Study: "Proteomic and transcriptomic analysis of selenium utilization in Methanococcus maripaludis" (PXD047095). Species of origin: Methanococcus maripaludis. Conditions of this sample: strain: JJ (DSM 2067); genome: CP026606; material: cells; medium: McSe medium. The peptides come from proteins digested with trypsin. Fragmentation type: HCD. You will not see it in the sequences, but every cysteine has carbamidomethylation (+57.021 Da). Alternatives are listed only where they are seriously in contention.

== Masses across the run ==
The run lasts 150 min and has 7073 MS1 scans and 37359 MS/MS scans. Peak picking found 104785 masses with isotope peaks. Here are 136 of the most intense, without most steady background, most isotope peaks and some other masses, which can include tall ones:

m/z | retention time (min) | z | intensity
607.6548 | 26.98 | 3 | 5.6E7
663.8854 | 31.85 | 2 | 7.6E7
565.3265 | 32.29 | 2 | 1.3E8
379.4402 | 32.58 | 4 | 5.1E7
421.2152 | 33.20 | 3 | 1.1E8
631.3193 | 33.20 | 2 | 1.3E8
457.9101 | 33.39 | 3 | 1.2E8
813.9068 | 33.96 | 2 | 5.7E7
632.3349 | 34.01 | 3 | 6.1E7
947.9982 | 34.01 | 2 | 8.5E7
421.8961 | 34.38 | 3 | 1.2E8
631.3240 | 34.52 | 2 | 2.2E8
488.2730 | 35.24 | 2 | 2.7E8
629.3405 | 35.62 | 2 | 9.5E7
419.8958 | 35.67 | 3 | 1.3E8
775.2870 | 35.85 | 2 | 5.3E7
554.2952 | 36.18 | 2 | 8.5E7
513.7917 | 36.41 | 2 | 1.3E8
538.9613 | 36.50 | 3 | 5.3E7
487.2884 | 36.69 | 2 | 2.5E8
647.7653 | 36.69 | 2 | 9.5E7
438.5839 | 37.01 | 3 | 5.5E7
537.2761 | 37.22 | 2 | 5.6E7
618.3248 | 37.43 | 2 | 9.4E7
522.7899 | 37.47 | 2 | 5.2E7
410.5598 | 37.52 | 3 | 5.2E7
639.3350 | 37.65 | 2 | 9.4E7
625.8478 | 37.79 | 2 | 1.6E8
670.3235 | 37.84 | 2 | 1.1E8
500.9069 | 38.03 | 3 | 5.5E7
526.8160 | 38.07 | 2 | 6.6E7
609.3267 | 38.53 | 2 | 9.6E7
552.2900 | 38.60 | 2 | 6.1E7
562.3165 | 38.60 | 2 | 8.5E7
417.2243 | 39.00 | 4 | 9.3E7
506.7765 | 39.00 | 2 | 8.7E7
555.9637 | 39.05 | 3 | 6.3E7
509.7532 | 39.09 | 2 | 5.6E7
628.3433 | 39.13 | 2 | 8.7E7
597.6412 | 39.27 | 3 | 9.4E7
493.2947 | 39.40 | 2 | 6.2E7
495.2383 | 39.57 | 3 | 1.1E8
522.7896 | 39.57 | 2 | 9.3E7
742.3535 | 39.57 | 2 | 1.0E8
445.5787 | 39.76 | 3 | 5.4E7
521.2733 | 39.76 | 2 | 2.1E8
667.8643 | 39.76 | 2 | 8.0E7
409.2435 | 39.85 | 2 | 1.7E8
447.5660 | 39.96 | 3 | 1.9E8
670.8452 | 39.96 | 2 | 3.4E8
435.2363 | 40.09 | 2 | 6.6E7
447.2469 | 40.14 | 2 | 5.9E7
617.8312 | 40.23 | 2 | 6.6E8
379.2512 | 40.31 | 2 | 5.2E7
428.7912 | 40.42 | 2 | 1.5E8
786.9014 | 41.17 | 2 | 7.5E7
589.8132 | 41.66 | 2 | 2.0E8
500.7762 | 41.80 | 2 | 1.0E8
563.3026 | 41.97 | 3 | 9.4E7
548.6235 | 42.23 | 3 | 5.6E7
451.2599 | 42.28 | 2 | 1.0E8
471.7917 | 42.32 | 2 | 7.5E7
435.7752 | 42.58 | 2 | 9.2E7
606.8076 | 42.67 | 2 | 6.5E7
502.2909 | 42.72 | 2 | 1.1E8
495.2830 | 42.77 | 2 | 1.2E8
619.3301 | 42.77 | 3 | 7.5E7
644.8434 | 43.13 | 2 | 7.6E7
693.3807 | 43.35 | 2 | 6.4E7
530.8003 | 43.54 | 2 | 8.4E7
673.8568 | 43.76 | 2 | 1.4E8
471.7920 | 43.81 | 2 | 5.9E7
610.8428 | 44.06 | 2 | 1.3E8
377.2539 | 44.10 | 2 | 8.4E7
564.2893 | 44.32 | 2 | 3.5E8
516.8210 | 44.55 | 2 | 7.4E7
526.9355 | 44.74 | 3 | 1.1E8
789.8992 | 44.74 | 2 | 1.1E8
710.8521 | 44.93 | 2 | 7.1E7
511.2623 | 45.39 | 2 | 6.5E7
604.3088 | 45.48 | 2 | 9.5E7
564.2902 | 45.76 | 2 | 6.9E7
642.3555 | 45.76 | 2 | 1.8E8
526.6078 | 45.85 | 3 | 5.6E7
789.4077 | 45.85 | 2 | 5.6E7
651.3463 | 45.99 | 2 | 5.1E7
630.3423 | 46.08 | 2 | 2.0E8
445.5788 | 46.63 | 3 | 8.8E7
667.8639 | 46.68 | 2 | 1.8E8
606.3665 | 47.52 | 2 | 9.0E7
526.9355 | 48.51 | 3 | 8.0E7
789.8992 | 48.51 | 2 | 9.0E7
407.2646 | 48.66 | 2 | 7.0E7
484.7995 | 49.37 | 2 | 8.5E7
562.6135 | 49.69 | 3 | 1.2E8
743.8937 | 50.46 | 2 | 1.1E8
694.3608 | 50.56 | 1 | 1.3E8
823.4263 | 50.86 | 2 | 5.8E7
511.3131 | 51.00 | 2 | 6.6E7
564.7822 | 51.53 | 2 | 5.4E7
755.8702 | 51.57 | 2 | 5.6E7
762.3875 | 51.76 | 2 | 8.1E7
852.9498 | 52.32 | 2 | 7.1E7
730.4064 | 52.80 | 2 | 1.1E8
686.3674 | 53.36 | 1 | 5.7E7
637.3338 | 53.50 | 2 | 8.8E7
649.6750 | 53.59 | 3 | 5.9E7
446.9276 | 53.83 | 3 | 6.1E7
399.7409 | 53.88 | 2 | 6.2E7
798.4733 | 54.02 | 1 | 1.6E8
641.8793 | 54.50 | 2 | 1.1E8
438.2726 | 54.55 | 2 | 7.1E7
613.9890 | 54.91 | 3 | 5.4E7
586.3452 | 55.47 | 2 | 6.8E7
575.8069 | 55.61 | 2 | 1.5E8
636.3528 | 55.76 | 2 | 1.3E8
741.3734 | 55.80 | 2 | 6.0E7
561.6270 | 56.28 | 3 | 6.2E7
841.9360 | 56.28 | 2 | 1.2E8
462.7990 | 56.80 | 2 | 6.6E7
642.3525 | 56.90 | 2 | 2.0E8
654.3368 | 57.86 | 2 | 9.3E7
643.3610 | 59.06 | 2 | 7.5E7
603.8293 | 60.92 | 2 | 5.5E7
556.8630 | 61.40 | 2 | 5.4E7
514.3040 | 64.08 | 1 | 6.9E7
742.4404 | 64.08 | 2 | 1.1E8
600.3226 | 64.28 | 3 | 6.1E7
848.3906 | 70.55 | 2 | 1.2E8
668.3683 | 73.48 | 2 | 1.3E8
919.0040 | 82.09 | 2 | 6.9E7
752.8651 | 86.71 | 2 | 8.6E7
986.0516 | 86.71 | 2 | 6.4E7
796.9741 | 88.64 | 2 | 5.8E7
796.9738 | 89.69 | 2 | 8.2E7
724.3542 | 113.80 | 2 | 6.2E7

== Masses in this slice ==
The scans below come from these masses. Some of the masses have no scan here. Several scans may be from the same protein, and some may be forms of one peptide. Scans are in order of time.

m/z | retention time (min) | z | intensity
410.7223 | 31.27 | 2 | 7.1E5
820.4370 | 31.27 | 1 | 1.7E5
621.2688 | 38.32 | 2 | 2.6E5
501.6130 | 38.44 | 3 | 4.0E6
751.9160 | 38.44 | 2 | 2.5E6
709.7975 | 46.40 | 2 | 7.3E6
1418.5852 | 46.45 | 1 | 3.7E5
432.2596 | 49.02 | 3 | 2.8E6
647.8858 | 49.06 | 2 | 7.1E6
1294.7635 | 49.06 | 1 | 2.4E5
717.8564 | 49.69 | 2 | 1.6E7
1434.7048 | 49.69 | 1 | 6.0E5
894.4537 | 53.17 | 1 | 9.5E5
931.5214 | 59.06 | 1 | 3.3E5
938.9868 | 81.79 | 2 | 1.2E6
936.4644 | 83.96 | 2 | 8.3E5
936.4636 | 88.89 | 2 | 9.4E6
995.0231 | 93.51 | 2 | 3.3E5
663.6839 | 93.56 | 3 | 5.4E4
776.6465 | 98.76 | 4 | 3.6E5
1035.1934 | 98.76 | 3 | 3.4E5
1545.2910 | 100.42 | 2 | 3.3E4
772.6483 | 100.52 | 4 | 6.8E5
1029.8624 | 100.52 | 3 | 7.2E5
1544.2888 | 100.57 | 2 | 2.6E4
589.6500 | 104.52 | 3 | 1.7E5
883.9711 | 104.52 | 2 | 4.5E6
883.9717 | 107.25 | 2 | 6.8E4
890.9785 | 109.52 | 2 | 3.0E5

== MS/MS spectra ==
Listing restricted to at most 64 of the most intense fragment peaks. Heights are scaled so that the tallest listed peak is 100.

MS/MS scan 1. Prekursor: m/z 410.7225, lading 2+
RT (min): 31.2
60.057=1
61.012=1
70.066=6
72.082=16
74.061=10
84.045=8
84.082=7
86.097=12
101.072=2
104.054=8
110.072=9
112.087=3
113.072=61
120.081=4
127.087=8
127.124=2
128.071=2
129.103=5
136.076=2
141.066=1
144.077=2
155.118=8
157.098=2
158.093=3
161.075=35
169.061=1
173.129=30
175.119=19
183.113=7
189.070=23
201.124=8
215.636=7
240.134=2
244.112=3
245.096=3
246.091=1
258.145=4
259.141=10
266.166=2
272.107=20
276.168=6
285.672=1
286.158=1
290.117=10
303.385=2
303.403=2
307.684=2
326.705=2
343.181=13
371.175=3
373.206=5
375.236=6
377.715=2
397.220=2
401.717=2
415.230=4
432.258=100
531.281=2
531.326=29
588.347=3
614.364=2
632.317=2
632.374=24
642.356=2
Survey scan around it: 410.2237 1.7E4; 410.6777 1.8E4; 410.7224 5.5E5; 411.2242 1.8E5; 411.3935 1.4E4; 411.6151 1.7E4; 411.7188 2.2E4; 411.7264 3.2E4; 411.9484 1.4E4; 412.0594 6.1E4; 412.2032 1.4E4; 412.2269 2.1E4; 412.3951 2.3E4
Putative peptide: GMTVGVTR, secure
Identified fragments: 72.082 (immonium V), 74.061 (immonium T), 104.054 (immonium M), 112.087 (immonium R-NH3), 129.103 (int VG-CO), 157.098 (int VG), 158.093 (y1-NH3), 161.075 (a2), 173.129 (int TV-CO), 175.119 (y1), 183.113 (int TV-H2O), 189.070 (b2), 201.124 (int TV), 240.134 (int TVG-H2O), 258.145 (int TVG), 259.141 (y2-NH3), 266.166 (y5²⁺), 272.107 (b3-H2O), 276.168 (y2), 290.117 (b3), 307.684 (y6-H2O²⁺), 371.175 (b4-H2O), 373.206 (y7-H2O²⁺), 375.236 (y3), 401.717 (parent-H2O²⁺), 415.230 (y4-NH3), 432.258 (y4), 531.326 (y5), 614.364 (y6-H2O), 632.374 (y6)

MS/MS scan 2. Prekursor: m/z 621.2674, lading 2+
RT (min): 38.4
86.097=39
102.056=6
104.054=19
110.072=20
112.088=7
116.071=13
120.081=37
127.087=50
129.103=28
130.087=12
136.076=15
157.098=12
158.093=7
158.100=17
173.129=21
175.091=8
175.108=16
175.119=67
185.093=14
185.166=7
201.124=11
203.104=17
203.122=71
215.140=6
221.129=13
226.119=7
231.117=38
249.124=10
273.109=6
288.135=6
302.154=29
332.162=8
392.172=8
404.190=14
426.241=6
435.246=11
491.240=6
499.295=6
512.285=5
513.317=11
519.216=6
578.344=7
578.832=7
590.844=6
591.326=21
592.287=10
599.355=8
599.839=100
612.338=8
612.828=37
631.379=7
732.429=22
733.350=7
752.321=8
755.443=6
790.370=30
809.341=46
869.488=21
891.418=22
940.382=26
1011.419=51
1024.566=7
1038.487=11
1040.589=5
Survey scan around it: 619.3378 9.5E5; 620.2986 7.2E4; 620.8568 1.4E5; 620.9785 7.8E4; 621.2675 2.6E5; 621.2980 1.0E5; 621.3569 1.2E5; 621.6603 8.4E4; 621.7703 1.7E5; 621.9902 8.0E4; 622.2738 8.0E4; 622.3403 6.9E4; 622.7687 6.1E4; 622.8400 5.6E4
Putative peptide: MVAMGCTVCGR, secure
Identified fragments: 104.054 (immonium M), 112.088 (immonium R-NH3), 158.093 (y1-NH3), 175.119 (y1), 203.122 (a2), 231.117 (b2), 288.135 (y5-NH3²⁺), 302.154 (b3), 392.172 (y3), 491.240 (y4), 592.287 (y5), 752.321 (y6), 809.341 (y7), 940.382 (y8), 1011.419 (y9)

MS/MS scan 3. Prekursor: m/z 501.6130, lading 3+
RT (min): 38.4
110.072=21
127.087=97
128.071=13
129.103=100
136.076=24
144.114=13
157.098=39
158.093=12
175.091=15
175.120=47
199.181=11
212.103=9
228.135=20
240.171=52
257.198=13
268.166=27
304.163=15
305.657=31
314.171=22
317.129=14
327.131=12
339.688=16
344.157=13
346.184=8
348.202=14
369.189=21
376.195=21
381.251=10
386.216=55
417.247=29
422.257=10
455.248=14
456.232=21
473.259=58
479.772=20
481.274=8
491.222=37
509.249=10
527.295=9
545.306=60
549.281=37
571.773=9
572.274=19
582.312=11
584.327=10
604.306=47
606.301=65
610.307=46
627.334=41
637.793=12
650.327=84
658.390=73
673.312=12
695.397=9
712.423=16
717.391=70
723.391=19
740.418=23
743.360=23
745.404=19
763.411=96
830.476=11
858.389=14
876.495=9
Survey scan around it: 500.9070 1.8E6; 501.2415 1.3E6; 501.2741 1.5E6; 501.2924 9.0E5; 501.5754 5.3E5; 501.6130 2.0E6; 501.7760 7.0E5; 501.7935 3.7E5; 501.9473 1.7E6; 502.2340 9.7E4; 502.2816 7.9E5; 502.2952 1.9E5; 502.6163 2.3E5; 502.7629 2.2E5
Putative peptide: RQGNK(+43.01)ILTYPNR, probable
Identified fragments: 136.076 (immonium Y), 158.093 (y1-NH3), 175.120 (y1), 305.657 (b5-NH3²⁺), 314.171 (b5²⁺), 369.189 (y3-NH3), 386.216 (y3), 456.232 (b4), 549.281 (y4), 610.307 (b5-NH3), 627.334 (b5), 650.327 (y5), 712.423 (a6), 723.391 (b6-NH3), 740.418 (b6), 745.404 (y6-H2O), 763.411 (y6), 876.495 (y7)

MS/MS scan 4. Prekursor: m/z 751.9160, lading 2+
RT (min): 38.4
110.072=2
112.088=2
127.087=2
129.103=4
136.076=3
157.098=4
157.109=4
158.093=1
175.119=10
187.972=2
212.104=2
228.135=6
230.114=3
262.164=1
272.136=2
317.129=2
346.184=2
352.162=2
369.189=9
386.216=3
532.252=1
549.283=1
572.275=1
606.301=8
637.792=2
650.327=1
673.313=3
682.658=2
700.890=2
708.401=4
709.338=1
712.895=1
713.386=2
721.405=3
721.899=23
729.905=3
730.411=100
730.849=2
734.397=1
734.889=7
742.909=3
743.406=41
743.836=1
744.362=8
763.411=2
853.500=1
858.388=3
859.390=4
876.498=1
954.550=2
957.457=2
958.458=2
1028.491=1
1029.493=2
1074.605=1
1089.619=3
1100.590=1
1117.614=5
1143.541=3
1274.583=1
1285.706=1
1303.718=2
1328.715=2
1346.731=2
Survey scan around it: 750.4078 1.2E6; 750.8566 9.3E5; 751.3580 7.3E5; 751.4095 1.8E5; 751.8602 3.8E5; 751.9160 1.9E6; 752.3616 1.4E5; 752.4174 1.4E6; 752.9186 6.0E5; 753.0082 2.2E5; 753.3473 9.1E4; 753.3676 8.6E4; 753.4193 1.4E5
Same neutral mass as scan 3, in a different charge state and at about the same time. The peaks in common include that scan's y1, y3, y4, y5, y6 and y7.
Putative peptide: RQGNK(+43.01)ILTYPNR, favoured; else (+43.01)-RQGNKILTYPNR, outside chance
The fragments leave the site open.
Identified fragments (first sequence): 112.088 (immonium R-NH3), 136.076 (immonium Y), 157.109 (y1-H2O), 158.093 (y1-NH3), 175.119 (y1), 272.136 (y2-NH3), 369.189 (y3-NH3), 386.216 (y3), 532.252 (y4-NH3), 549.283 (y4), 650.327 (y5), 742.909 (parent-H2O²⁺), 743.406 (parent-NH3²⁺), 763.411 (y6), 853.500 (b7), 876.498 (y7), 954.550 (b8), 1089.619 (a9), 1100.590 (b9-NH3), 1117.614 (b9), 1328.715 (b11), 1346.731 (y11)

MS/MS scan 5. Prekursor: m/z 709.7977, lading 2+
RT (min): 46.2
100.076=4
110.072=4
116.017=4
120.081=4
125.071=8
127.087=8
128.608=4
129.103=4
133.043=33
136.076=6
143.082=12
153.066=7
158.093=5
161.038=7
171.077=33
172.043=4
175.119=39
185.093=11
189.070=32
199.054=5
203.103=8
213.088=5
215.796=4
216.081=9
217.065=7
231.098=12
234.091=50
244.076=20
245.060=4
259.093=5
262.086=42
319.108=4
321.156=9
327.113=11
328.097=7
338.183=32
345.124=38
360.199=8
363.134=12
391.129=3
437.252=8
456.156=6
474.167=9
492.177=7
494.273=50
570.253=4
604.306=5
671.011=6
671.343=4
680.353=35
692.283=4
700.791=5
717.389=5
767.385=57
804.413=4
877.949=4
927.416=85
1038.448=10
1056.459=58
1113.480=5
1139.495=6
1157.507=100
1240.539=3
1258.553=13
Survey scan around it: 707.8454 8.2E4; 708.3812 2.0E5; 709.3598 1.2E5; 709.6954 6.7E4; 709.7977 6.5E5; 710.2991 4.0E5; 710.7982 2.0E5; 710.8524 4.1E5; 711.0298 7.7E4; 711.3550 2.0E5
Putative peptide: CTTECSWGVYR, secure
Identified fragments: 133.043 (a1), 136.076 (immonium Y), 158.093 (y1-NH3), 175.119 (y1), 185.093 (int TT-H2O), 203.103 (int TT), 213.088 (int TE-H2O), 231.098 (int TE), 234.091 (a2), 244.076 (b2-H2O), 262.086 (b2), 321.156 (y2-NH3), 338.183 (y2), 345.124 (b3-H2O), 363.134 (b3), 391.129 (int TEC), 437.252 (y3), 474.167 (b4-H2O), 492.177 (b4), 494.273 (y4), 570.253 (y9-H2O²⁺), 680.353 (y5), 700.791 (parent-H2O²⁺), 767.385 (y6), 927.416 (y7), 1038.448 (y8-H2O), 1056.459 (y8), 1139.495 (y9-H2O), 1157.507 (y9), 1240.539 (y10-H2O), 1258.553 (y10)

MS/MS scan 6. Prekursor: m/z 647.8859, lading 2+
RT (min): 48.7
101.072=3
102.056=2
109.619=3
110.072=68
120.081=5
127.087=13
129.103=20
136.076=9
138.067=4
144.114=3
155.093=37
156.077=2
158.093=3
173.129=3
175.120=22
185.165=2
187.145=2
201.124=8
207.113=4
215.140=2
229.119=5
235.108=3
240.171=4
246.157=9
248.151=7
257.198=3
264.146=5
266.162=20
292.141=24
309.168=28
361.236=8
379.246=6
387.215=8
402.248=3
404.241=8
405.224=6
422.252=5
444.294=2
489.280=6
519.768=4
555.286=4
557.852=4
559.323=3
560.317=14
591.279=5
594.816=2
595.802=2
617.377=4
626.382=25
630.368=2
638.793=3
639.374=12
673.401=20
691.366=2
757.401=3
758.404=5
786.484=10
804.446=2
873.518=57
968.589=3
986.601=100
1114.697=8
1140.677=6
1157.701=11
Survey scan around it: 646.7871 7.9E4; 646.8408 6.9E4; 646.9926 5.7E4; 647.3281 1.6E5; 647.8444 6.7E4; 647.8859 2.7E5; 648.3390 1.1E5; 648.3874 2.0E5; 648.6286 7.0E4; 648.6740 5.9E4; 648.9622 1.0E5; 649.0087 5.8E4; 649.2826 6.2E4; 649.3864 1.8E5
Putative peptide: HK(+43.01)ISIIASGGIR, probable
Identified fragments: 110.072 (immonium H), 158.093 (y1-NH3), 173.129 (int IS-CO), 175.120 (y1), 201.124 (int IS), 292.141 (b2-NH3), 309.168 (b2), 402.248 (y4), 404.241 (b3-H2O), 405.224 (b3-NH3), 422.252 (b3), 489.280 (y5), 560.317 (y6), 639.374 (parent-NH3²⁺), 673.401 (y7), 786.484 (y8), 873.518 (y9), 968.589 (y10-H2O), 986.601 (y10), 1140.677 (y11-NH3), 1157.701 (y11)

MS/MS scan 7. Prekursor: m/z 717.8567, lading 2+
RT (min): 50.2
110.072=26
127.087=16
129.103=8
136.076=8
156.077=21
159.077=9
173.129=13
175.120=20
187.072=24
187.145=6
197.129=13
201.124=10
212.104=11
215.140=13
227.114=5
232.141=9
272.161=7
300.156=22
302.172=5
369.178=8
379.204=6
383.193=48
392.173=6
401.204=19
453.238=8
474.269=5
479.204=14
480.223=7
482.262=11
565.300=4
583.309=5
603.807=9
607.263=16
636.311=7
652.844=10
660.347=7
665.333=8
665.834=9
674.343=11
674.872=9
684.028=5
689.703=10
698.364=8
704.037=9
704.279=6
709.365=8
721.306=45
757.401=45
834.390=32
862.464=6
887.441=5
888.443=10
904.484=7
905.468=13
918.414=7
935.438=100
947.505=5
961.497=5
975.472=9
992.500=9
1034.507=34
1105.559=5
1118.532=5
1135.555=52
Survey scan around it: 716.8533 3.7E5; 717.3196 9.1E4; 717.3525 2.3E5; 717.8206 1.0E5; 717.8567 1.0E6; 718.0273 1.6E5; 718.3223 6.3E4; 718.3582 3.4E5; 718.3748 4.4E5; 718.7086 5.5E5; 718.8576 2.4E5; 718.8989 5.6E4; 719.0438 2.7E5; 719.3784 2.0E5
Putative peptide: DAITVTLNQSCGR, secure
Identified fragments: 159.077 (a2), 173.129 (int TV-CO), 175.120 (y1), 187.072 (b2), 187.145 (int IT-CO), 197.129 (int IT-H2O), 201.124 (int TV), 215.140 (int IT), 232.141 (y2), 272.161 (a3), 300.156 (b3), 302.172 (int TVT), 383.193 (b4-H2O), 392.173 (y3), 401.204 (b4), 479.204 (y4), 482.262 (b5-H2O), 583.309 (b6-H2O), 607.263 (y5), 660.347 (y12²⁺), 704.279 (y6-NH3), 721.306 (y6), 834.390 (y7), 918.414 (y8-NH3), 935.438 (y8), 1034.507 (y9), 1118.532 (y10-NH3), 1135.555 (y10)

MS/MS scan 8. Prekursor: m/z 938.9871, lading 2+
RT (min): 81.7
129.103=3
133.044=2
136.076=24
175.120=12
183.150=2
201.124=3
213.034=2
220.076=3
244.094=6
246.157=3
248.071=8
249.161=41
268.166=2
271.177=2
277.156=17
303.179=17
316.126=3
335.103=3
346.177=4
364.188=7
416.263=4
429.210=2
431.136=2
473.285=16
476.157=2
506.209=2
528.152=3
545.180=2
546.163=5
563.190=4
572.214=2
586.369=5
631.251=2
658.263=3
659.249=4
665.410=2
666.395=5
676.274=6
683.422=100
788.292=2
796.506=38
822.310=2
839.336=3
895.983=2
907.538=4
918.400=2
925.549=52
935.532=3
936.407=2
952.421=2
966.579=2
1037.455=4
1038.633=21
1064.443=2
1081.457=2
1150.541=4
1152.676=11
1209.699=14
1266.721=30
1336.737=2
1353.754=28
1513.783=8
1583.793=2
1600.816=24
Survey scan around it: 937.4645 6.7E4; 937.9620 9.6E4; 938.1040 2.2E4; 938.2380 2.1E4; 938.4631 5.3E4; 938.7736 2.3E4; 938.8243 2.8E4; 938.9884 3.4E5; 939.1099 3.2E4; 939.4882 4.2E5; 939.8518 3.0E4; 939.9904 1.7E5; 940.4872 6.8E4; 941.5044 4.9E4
Putative peptide: YISCSGGNIELPLGLGAR, secure
Identified fragments: 133.044 (immonium C(cam)), 136.076 (immonium Y), 175.120 (y1), 201.124 (int IS), 220.076 (int SC-CO), 246.157 (y2), 248.071 (int SC), 249.161 (a2), 268.166 (int PLG), 277.156 (b2), 303.179 (y3), 316.126 (int SGGN), 335.103 (int SCS), 346.177 (b3-H2O), 364.188 (b3), 416.263 (y4), 473.285 (y5), 506.209 (b4-H2O), 586.369 (y6), 666.395 (y7-NH3), 683.422 (y7), 796.506 (y8), 822.310 (b8-NH3), 839.336 (b8), 907.538 (y9-H2O), 925.549 (y9), 952.421 (b9), 1038.633 (y10), 1064.443 (b10-NH3), 1081.457 (b10), 1152.676 (y11), 1209.699 (y12), 1266.721 (y13), 1336.737 (y14-NH3), 1353.754 (y14), 1513.783 (y15), 1583.793 (y16-NH3), 1600.816 (y16)

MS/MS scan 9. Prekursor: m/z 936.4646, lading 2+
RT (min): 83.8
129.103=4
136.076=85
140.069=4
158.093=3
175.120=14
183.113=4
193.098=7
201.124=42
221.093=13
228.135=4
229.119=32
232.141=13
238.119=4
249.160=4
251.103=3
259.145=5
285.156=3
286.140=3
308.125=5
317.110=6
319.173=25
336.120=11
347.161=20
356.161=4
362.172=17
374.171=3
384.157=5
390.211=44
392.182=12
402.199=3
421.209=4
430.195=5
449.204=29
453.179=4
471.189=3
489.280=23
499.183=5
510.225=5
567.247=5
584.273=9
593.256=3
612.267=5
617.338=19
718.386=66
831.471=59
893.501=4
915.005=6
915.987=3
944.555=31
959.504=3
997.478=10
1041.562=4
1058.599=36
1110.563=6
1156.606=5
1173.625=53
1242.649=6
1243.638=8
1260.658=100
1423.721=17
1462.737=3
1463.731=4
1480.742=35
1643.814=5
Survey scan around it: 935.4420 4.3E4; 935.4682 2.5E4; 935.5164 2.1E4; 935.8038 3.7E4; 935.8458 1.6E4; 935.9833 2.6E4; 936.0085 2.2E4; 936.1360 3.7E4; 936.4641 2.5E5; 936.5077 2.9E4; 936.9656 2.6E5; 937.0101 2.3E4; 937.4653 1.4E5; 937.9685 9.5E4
Putative peptide: DLYGYSDNIITQVASGR, secure
Identified fragments: 136.076 (immonium Y), 158.093 (y1-NH3), 175.120 (y1), 193.098 (int YG-CO), 201.124 (a2), 221.093 (int YG), 228.135 (int NI), 229.119 (b2), 232.141 (y2), 251.103 (int YS), 308.125 (int GYS), 317.110 (int SDN), 319.173 (y3), 374.171 (b3-H2O), 384.157 (int YGY), 390.211 (y4), 392.182 (b3), 421.209 (a4), 430.195 (int SDNI), 449.204 (b4), 471.189 (int YGYS), 489.280 (y5), 584.273 (a5), 612.267 (b5), 617.338 (y6), 718.386 (y7), 831.471 (y8), 944.555 (y9), 1041.562 (y10-NH3), 1058.599 (y10), 1156.606 (y11-NH3), 1173.625 (y11), 1242.649 (y12-H2O), 1243.638 (y12-NH3), 1260.658 (y12), 1423.721 (y13), 1462.737 (y14-H2O), 1463.731 (y14-H2O M+1), 1480.742 (y14), 1643.814 (y15)

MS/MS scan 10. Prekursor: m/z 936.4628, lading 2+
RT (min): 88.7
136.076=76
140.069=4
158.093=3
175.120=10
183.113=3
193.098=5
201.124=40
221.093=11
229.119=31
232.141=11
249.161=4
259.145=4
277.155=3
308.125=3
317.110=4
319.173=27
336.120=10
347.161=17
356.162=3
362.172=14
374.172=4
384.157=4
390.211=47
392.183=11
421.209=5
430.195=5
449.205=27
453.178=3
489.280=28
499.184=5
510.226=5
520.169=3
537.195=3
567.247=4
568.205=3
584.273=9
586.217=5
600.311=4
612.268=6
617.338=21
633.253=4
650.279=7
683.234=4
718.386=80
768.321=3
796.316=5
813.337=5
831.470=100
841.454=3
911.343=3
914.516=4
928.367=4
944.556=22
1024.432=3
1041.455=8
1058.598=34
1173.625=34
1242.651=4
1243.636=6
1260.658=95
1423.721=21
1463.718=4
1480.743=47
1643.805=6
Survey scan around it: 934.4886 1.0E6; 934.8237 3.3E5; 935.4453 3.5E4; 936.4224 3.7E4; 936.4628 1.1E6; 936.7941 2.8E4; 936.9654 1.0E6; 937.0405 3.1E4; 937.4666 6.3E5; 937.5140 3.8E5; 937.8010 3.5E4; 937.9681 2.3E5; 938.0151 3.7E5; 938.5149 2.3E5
The same precursor as scan 9, but 5 min later. Shared peaks include scan 9's y8, y9, y10, y11, y12, y13, y14 and y15.
Putative peptide: DLYGYSDNIITQVASGR, secure
Identified fragments: 136.076 (immonium Y), 158.093 (y1-NH3), 175.120 (y1), 193.098 (int YG-CO), 201.124 (a2), 221.093 (int YG), 229.119 (b2), 232.141 (y2), 249.161 (int LY-CO), 277.155 (int LY), 308.125 (int GYS), 317.110 (int SDN), 319.173 (y3), 374.172 (b3-H2O), 384.157 (int YGY), 390.211 (y4), 392.183 (b3), 421.209 (a4), 430.195 (int SDNI), 449.205 (b4), 489.280 (y5), 584.273 (a5), 600.311 (y6-NH3), 612.268 (b5), 617.338 (y6), 718.386 (y7), 796.316 (b7-H2O), 831.470 (y8), 911.343 (b8-NH3), 928.367 (b8), 944.556 (y9), 1024.432 (b9-NH3), 1041.455 (b9), 1058.598 (y10), 1173.625 (y11), 1242.651 (y12-H2O), 1243.636 (y12-NH3), 1260.658 (y12), 1423.721 (y13), 1463.718 (y14-NH3), 1480.743 (y14), 1643.805 (y15)

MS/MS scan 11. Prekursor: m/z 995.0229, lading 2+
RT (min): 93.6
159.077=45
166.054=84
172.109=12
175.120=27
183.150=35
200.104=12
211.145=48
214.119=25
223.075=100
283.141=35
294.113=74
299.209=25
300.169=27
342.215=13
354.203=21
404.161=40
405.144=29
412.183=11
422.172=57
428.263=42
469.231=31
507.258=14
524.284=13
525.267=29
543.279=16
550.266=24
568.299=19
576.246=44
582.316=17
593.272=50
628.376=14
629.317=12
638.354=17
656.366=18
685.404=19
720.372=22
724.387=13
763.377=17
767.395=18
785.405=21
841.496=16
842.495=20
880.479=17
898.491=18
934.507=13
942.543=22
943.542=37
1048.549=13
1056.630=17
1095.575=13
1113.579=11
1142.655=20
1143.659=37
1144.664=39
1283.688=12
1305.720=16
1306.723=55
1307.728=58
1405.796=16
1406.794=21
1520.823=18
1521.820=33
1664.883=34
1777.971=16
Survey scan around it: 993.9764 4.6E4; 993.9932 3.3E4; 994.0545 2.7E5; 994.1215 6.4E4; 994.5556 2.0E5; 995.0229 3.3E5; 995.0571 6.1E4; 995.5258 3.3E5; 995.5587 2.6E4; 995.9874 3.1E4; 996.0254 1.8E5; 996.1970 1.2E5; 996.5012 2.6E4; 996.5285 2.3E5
Putative peptide: GVGLSEIELNTLGIK(+43.01)QAGM(+15.99), probable
Identified fragments: 159.077 (y2-CH4SO), 166.054 (y1), 214.119 (b3), 223.075 (y2), 294.113 (y3), 342.215 (int GIK(+43.01)), 404.161 (y4-H2O), 405.144 (y4-NH3), 422.172 (y4), 525.267 (b6-H2O), 543.279 (b6), 576.246 (y5-NH3), 593.272 (y5), 638.354 (b7-H2O), 656.366 (b7), 763.377 (y7), 767.395 (b8-H2O), 785.405 (b8), 880.479 (b9-H2O), 898.491 (b9), 1095.575 (b11-H2O), 1113.579 (b11), 1283.688 (b13)

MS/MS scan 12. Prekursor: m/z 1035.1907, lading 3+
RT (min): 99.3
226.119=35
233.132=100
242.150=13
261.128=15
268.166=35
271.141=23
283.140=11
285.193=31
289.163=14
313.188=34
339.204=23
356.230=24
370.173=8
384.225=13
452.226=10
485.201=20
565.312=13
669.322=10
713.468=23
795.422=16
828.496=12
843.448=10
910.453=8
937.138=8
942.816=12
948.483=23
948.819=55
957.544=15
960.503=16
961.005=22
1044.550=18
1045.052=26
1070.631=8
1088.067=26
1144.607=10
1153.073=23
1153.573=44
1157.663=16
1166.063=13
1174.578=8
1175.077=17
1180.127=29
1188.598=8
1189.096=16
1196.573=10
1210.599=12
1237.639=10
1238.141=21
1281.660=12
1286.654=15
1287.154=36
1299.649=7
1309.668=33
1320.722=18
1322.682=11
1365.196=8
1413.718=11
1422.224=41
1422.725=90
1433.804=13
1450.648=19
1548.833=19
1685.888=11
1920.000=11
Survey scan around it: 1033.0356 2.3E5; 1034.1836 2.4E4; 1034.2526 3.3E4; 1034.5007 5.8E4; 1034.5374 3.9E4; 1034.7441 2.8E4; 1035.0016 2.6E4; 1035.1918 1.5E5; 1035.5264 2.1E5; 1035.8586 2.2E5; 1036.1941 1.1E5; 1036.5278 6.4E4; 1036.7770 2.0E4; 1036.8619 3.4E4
Putative peptide: M(+15.99)IPQGSDAISPAPHHDIYSIEDLAQLIR, secure
Identified fragments: 233.132 (a2), 261.128 (b2), 283.140 (int PQG), 313.188 (int LAQ), 339.204 (int IPQ), 370.173 (int PQGS), 485.201 (int PQGSD), 713.468 (y6), 828.496 (y7), 843.448 (y14²⁺), 948.483 (y26³⁺), 948.819 (y26³⁺ M+1), 957.544 (y8), 960.503 (y16²⁺), 961.005 (y16²⁺ M+1), 1044.550 (y18²⁺), 1045.052 (y18²⁺ M+1), 1070.631 (y9), 1088.067 (y19²⁺), 1144.607 (y20²⁺), 1157.663 (y10), 1180.127 (y21²⁺), 1237.639 (y22²⁺), 1238.141 (y22²⁺ M+1), 1309.668 (y24²⁺), 1320.722 (y11), 1365.196 (y25-NH3²⁺), 1413.718 (y26-NH3²⁺), 1422.224 (y26²⁺), 1422.725 (y26²⁺ M+1), 1433.804 (y12), 1548.833 (y13), 1685.888 (y14), 1920.000 (y16)

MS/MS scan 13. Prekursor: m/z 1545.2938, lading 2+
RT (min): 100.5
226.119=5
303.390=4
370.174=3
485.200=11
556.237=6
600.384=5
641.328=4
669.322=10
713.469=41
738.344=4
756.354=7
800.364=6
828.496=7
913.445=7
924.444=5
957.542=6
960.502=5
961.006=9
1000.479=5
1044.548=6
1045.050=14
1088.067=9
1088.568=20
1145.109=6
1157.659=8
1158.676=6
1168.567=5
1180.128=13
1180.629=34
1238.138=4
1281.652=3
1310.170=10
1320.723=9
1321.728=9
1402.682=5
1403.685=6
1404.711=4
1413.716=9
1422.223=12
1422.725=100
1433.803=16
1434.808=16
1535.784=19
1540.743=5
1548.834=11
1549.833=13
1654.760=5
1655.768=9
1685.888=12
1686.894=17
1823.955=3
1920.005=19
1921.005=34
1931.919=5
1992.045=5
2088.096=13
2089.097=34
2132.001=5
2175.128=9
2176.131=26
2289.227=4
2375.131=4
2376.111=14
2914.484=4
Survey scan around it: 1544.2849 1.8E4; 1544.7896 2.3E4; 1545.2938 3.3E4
Putative peptide: MIPQGSDAISPAPHHDIYSIEDLAQLIR selected as M+2, secure
Identified fragments: 370.174 (int PQGS), 485.200 (int PQGSD), 556.237 (int PQGSDA), 600.384 (y5), 713.469 (y6), 800.364 (b8), 828.496 (y7), 913.445 (b9), 957.542 (y8), 960.502 (y16²⁺), 961.006 (y16²⁺ M+1), 1000.479 (b10), 1044.548 (y18²⁺), 1045.050 (y18²⁺ M+1), 1088.067 (y19²⁺), 1088.568 (y19²⁺ M+1), 1157.659 (y10), 1168.567 (b12), 1180.128 (y21²⁺), 1180.629 (y21²⁺ M+1), 1320.723 (y11), 1321.728 (y11 M+1), 1402.682 (b14), 1403.685 (b14 M+1), 1413.716 (y26-NH3²⁺), 1422.223 (y26²⁺), 1422.725 (y26²⁺ M+1), 1433.803 (y12), 1434.808 (y12 M+1), 1535.784 (parent-NH3²⁺), 1548.834 (y13), 1549.833 (y13 M+1), 1654.760 (b16), 1655.768 (b16 M+1), 1685.888 (y14), 1686.894 (y14 M+1), 1920.005 (y16), 1921.005 (y16 M+1), 2088.096 (y18), 2089.097 (y18 M+1), 2175.128 (y19), 2176.131 (y19 M+1)

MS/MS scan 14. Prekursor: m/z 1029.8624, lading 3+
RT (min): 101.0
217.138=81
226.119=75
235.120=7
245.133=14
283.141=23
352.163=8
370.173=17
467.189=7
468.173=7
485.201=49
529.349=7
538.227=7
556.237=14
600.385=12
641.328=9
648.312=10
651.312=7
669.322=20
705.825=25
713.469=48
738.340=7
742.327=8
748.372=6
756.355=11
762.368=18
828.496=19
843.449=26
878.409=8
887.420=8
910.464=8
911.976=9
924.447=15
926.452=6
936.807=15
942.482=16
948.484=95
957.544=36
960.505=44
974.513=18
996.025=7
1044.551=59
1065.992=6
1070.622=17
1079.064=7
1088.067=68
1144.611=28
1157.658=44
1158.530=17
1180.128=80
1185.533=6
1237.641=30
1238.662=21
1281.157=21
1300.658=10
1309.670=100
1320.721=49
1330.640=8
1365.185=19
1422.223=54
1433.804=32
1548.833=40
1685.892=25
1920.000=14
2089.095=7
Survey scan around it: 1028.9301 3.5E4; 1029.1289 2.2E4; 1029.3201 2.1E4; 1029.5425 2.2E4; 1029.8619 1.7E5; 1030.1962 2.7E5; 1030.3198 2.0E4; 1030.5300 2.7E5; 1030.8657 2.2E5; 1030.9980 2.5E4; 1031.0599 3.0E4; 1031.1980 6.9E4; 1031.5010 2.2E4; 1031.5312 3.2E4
Compared with scan 12, this peptide measures about 15.98 Da lighter. The peaks in common include scan 12's y18²⁺, y19²⁺, y20²⁺, y21²⁺, y22²⁺, y24²⁺, y26²⁺ and y26³⁺.
Putative peptide: MIPQGSDAISPAPHHDIYSIEDLAQLIR, secure
Identified fragments: 217.138 (a2), 226.119 (int PQ), 235.120 (int PH), 245.133 (b2), 283.141 (int PQG), 370.173 (int PQGS), 485.201 (int PQGSD), 529.349 (y4), 556.237 (int PQGSDA), 600.385 (y5), 713.469 (y6), 828.496 (y7), 843.449 (y14²⁺), 911.976 (y15²⁺), 948.484 (y26³⁺), 957.544 (y8), 960.505 (y16²⁺), 996.025 (y17²⁺), 1044.551 (y18²⁺), 1070.622 (y9), 1079.064 (y19-H2O²⁺), 1088.067 (y19²⁺), 1144.611 (y20²⁺), 1157.658 (y10), 1180.128 (y21²⁺), 1237.641 (y22²⁺), 1281.157 (y23²⁺), 1300.658 (y24-H2O²⁺), 1309.670 (y24²⁺), 1320.721 (y11), 1365.185 (y25-NH3²⁺), 1422.223 (y26²⁺), 1433.804 (y12), 1548.833 (y13), 1685.892 (y14), 1920.000 (y16)

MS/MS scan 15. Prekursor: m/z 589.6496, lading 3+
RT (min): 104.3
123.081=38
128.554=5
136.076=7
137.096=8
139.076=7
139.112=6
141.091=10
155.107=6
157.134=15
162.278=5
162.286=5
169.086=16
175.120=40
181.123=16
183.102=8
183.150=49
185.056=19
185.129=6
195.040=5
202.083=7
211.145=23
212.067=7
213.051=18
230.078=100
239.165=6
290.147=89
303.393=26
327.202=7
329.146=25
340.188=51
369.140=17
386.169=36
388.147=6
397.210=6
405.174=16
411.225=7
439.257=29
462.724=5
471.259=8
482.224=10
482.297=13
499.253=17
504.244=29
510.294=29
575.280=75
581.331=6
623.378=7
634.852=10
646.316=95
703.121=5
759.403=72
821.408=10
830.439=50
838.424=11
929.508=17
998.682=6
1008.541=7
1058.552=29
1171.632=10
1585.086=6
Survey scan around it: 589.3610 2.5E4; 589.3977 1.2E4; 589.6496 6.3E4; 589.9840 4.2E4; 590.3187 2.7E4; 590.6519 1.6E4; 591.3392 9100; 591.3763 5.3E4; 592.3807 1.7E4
Putative peptide: DNVGIPIEVAIAAVDDR, secure
Identified fragments: 157.134 (int AI-CO), 175.120 (y1), 183.150 (int IP-CO), 185.129 (int AI), 202.083 (a2), 211.145 (int IP), 212.067 (b2-H2O), 213.051 (b2-NH3), 230.078 (b2), 290.147 (y2), 327.202 (int AIAA), 329.146 (b3), 340.188 (int PIE), 369.140 (b4-NH3), 386.169 (b4), 388.147 (y3-NH3), 405.174 (y3), 439.257 (int PIEV), 471.259 (a5), 482.224 (b5-NH3), 499.253 (b5), 504.244 (y4), 510.294 (int PIEVA), 575.280 (y5), 623.378 (int PIEVAI), 634.852 (y12²⁺), 646.316 (y6), 759.403 (y7), 821.408 (b8-NH3), 830.439 (y8), 929.508 (y9), 1008.541 (b10), 1058.552 (y10), 1171.632 (y11)

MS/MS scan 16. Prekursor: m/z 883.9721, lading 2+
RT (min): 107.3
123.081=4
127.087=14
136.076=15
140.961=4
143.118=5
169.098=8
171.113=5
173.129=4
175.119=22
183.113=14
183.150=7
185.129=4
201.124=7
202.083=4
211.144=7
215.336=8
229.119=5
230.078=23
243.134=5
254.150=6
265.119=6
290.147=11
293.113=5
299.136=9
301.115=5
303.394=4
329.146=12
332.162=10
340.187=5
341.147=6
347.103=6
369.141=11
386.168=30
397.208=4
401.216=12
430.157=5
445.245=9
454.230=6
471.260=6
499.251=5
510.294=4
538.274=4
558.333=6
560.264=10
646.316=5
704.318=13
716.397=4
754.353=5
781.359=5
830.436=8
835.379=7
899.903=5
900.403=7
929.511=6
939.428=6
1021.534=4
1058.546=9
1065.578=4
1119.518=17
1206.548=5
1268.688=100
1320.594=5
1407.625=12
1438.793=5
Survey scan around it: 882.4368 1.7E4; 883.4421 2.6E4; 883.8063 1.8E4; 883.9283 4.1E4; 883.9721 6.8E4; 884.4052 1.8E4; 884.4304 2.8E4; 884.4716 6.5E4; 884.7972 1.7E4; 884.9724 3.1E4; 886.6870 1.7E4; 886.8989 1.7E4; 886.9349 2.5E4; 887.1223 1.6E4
The same neutral mass as scan 15, in a different charge state, but 3 min later. Recurring here: that scan's b4, b5, y1, y2, y6, y8, y9 and y10.
Putative peptide: DNVGIPIEVAIAAVDDR, secure
Identified fragments: 143.118 (int GI-CO), 171.113 (int GI), 175.119 (y1), 183.150 (int IP-CO), 185.129 (int AI), 201.124 (int EV-CO), 202.083 (a2), 211.144 (int IP), 229.119 (int EV), 230.078 (b2), 243.134 (int IE), 290.147 (y2), 329.146 (b3), 340.187 (int PIE), 369.141 (b4-NH3), 386.168 (b4), 471.260 (a5), 499.251 (b5), 510.294 (int PIEVA), 646.316 (y6), 830.436 (y8), 929.511 (y9), 1058.546 (y10), 1268.688 (y12), 1438.793 (y14)

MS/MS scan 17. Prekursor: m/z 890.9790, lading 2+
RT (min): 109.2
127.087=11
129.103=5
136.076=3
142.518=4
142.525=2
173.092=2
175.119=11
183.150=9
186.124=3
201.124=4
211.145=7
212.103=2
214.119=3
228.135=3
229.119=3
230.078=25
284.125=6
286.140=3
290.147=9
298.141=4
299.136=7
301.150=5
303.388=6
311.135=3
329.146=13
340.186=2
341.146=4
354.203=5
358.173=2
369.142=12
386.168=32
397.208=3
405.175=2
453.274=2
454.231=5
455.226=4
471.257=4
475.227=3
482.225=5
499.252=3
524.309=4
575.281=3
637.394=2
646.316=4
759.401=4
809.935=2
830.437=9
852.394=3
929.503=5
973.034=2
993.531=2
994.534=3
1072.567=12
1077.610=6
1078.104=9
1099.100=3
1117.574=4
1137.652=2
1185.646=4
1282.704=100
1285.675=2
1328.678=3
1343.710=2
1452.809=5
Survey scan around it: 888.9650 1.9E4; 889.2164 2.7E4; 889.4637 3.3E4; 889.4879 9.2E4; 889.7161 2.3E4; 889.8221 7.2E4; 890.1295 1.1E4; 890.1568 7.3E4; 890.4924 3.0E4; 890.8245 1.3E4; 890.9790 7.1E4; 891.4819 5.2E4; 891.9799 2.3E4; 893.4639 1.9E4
Against scan 16, this peptide measures about 14.01 Da heavier. Shared peaks include scan 16's b3, b4, b5, y1, y2, y6, y8 and y9. Moved by the same mass: scan 16's y10 to 1072.567, y12 to 1282.704, y14 to 1452.809.
Putative peptide: DNVGIPIE(+14.02)VAIAAVDDR, probable
Identified fragments: 175.119 (y1), 183.150 (int IP-CO), 186.124 (int NV-CO), 211.145 (int IP), 214.119 (int NV), 230.078 (b2), 286.140 (int AVD), 290.147 (y2), 301.150 (a3), 311.135 (b3-H2O), 329.146 (b3), 354.203 (int PIE(+14.02)), 358.173 (a4), 369.142 (b4-NH3), 386.168 (b4), 405.175 (y3), 453.274 (int PIE(+14.02)V), 471.257 (a5), 482.225 (b5-NH3), 499.252 (b5), 524.309 (int PIE(+14.02)VA), 575.281 (y5), 637.394 (int PIE(+14.02)VAI), 646.316 (y6), 759.401 (y7), 830.437 (y8), 929.503 (y9), 1072.567 (y10), 1185.646 (y11), 1282.704 (y12), 1452.809 (y14)

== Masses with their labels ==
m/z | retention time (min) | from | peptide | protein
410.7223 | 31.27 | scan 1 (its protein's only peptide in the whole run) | GMTVGVTR | Threonine synthase (A0A7J9NI09) (rests on one peptide)
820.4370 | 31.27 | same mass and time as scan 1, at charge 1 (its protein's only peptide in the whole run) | GMTVGVTR | Threonine synthase (A0A7J9NI09) (rests on one peptide)
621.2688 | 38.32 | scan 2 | MVAMGCTVCGR | gltB
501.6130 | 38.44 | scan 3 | RQGNK(+43.01)ILTYPNR | gltB
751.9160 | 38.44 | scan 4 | RQGNK(+43.01)ILTYPNR (site uncertain) | gltB
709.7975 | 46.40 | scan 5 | CTTECSWGVYR | gltB
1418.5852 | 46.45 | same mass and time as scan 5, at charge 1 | CTTECSWGVYR | gltB
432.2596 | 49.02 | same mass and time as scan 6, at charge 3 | HK(+43.01)ISIIASGGIR | gltB
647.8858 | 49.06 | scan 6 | HK(+43.01)ISIIASGGIR | gltB
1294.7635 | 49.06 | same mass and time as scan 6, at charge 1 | HK(+43.01)ISIIASGGIR | gltB
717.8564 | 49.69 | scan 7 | DAITVTLNQSCGR | gltB
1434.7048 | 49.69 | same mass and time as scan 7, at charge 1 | DAITVTLNQSCGR | gltB
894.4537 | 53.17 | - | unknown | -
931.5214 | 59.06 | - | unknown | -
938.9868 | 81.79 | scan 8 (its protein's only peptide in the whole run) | YISCSGGNIELPLGLGAR | disA (rests on one peptide)
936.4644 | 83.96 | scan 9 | DLYGYSDNIITQVASGR | gltB
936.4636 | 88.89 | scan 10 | DLYGYSDNIITQVASGR | gltB
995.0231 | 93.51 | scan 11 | GVGLSEIELNTLGIK(+43.01)QAGM(+15.99) | gltB
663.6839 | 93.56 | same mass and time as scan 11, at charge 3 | GVGLSEIELNTLGIK(+43.01)QAGM(+15.99) | gltB
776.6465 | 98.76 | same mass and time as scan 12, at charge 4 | M(+15.99)IPQGSDAISPAPHHDIYSIEDLAQLIR | gltB
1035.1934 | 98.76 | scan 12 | M(+15.99)IPQGSDAISPAPHHDIYSIEDLAQLIR | gltB
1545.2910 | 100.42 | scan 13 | MIPQGSDAISPAPHHDIYSIEDLAQLIR selected as M+2 | gltB
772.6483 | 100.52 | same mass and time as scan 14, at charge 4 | MIPQGSDAISPAPHHDIYSIEDLAQLIR | gltB
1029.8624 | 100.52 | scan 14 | MIPQGSDAISPAPHHDIYSIEDLAQLIR | gltB
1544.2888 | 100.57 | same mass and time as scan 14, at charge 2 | MIPQGSDAISPAPHHDIYSIEDLAQLIR | gltB
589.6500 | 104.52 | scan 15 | DNVGIPIEVAIAAVDDR | gltB
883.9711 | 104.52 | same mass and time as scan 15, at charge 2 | DNVGIPIEVAIAAVDDR | gltB
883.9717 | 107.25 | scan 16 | DNVGIPIEVAIAAVDDR | gltB
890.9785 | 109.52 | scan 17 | DNVGIPIE(+14.02)VAIAAVDDR | gltB

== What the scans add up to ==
- Scans 2, 3, 4, 5, 6, 7, 9, 10, 11, 12, 13, 14, 15, 16 and 17: 9 peptides of Archaeal glutamate synthase [NADPH] (gltB, A0A2L1CAS6). These scans cover residues 25-47, 61-73, 217-233, 277-304, 359-375, 383-394, 417-427 and 492-510 of its 510 residues.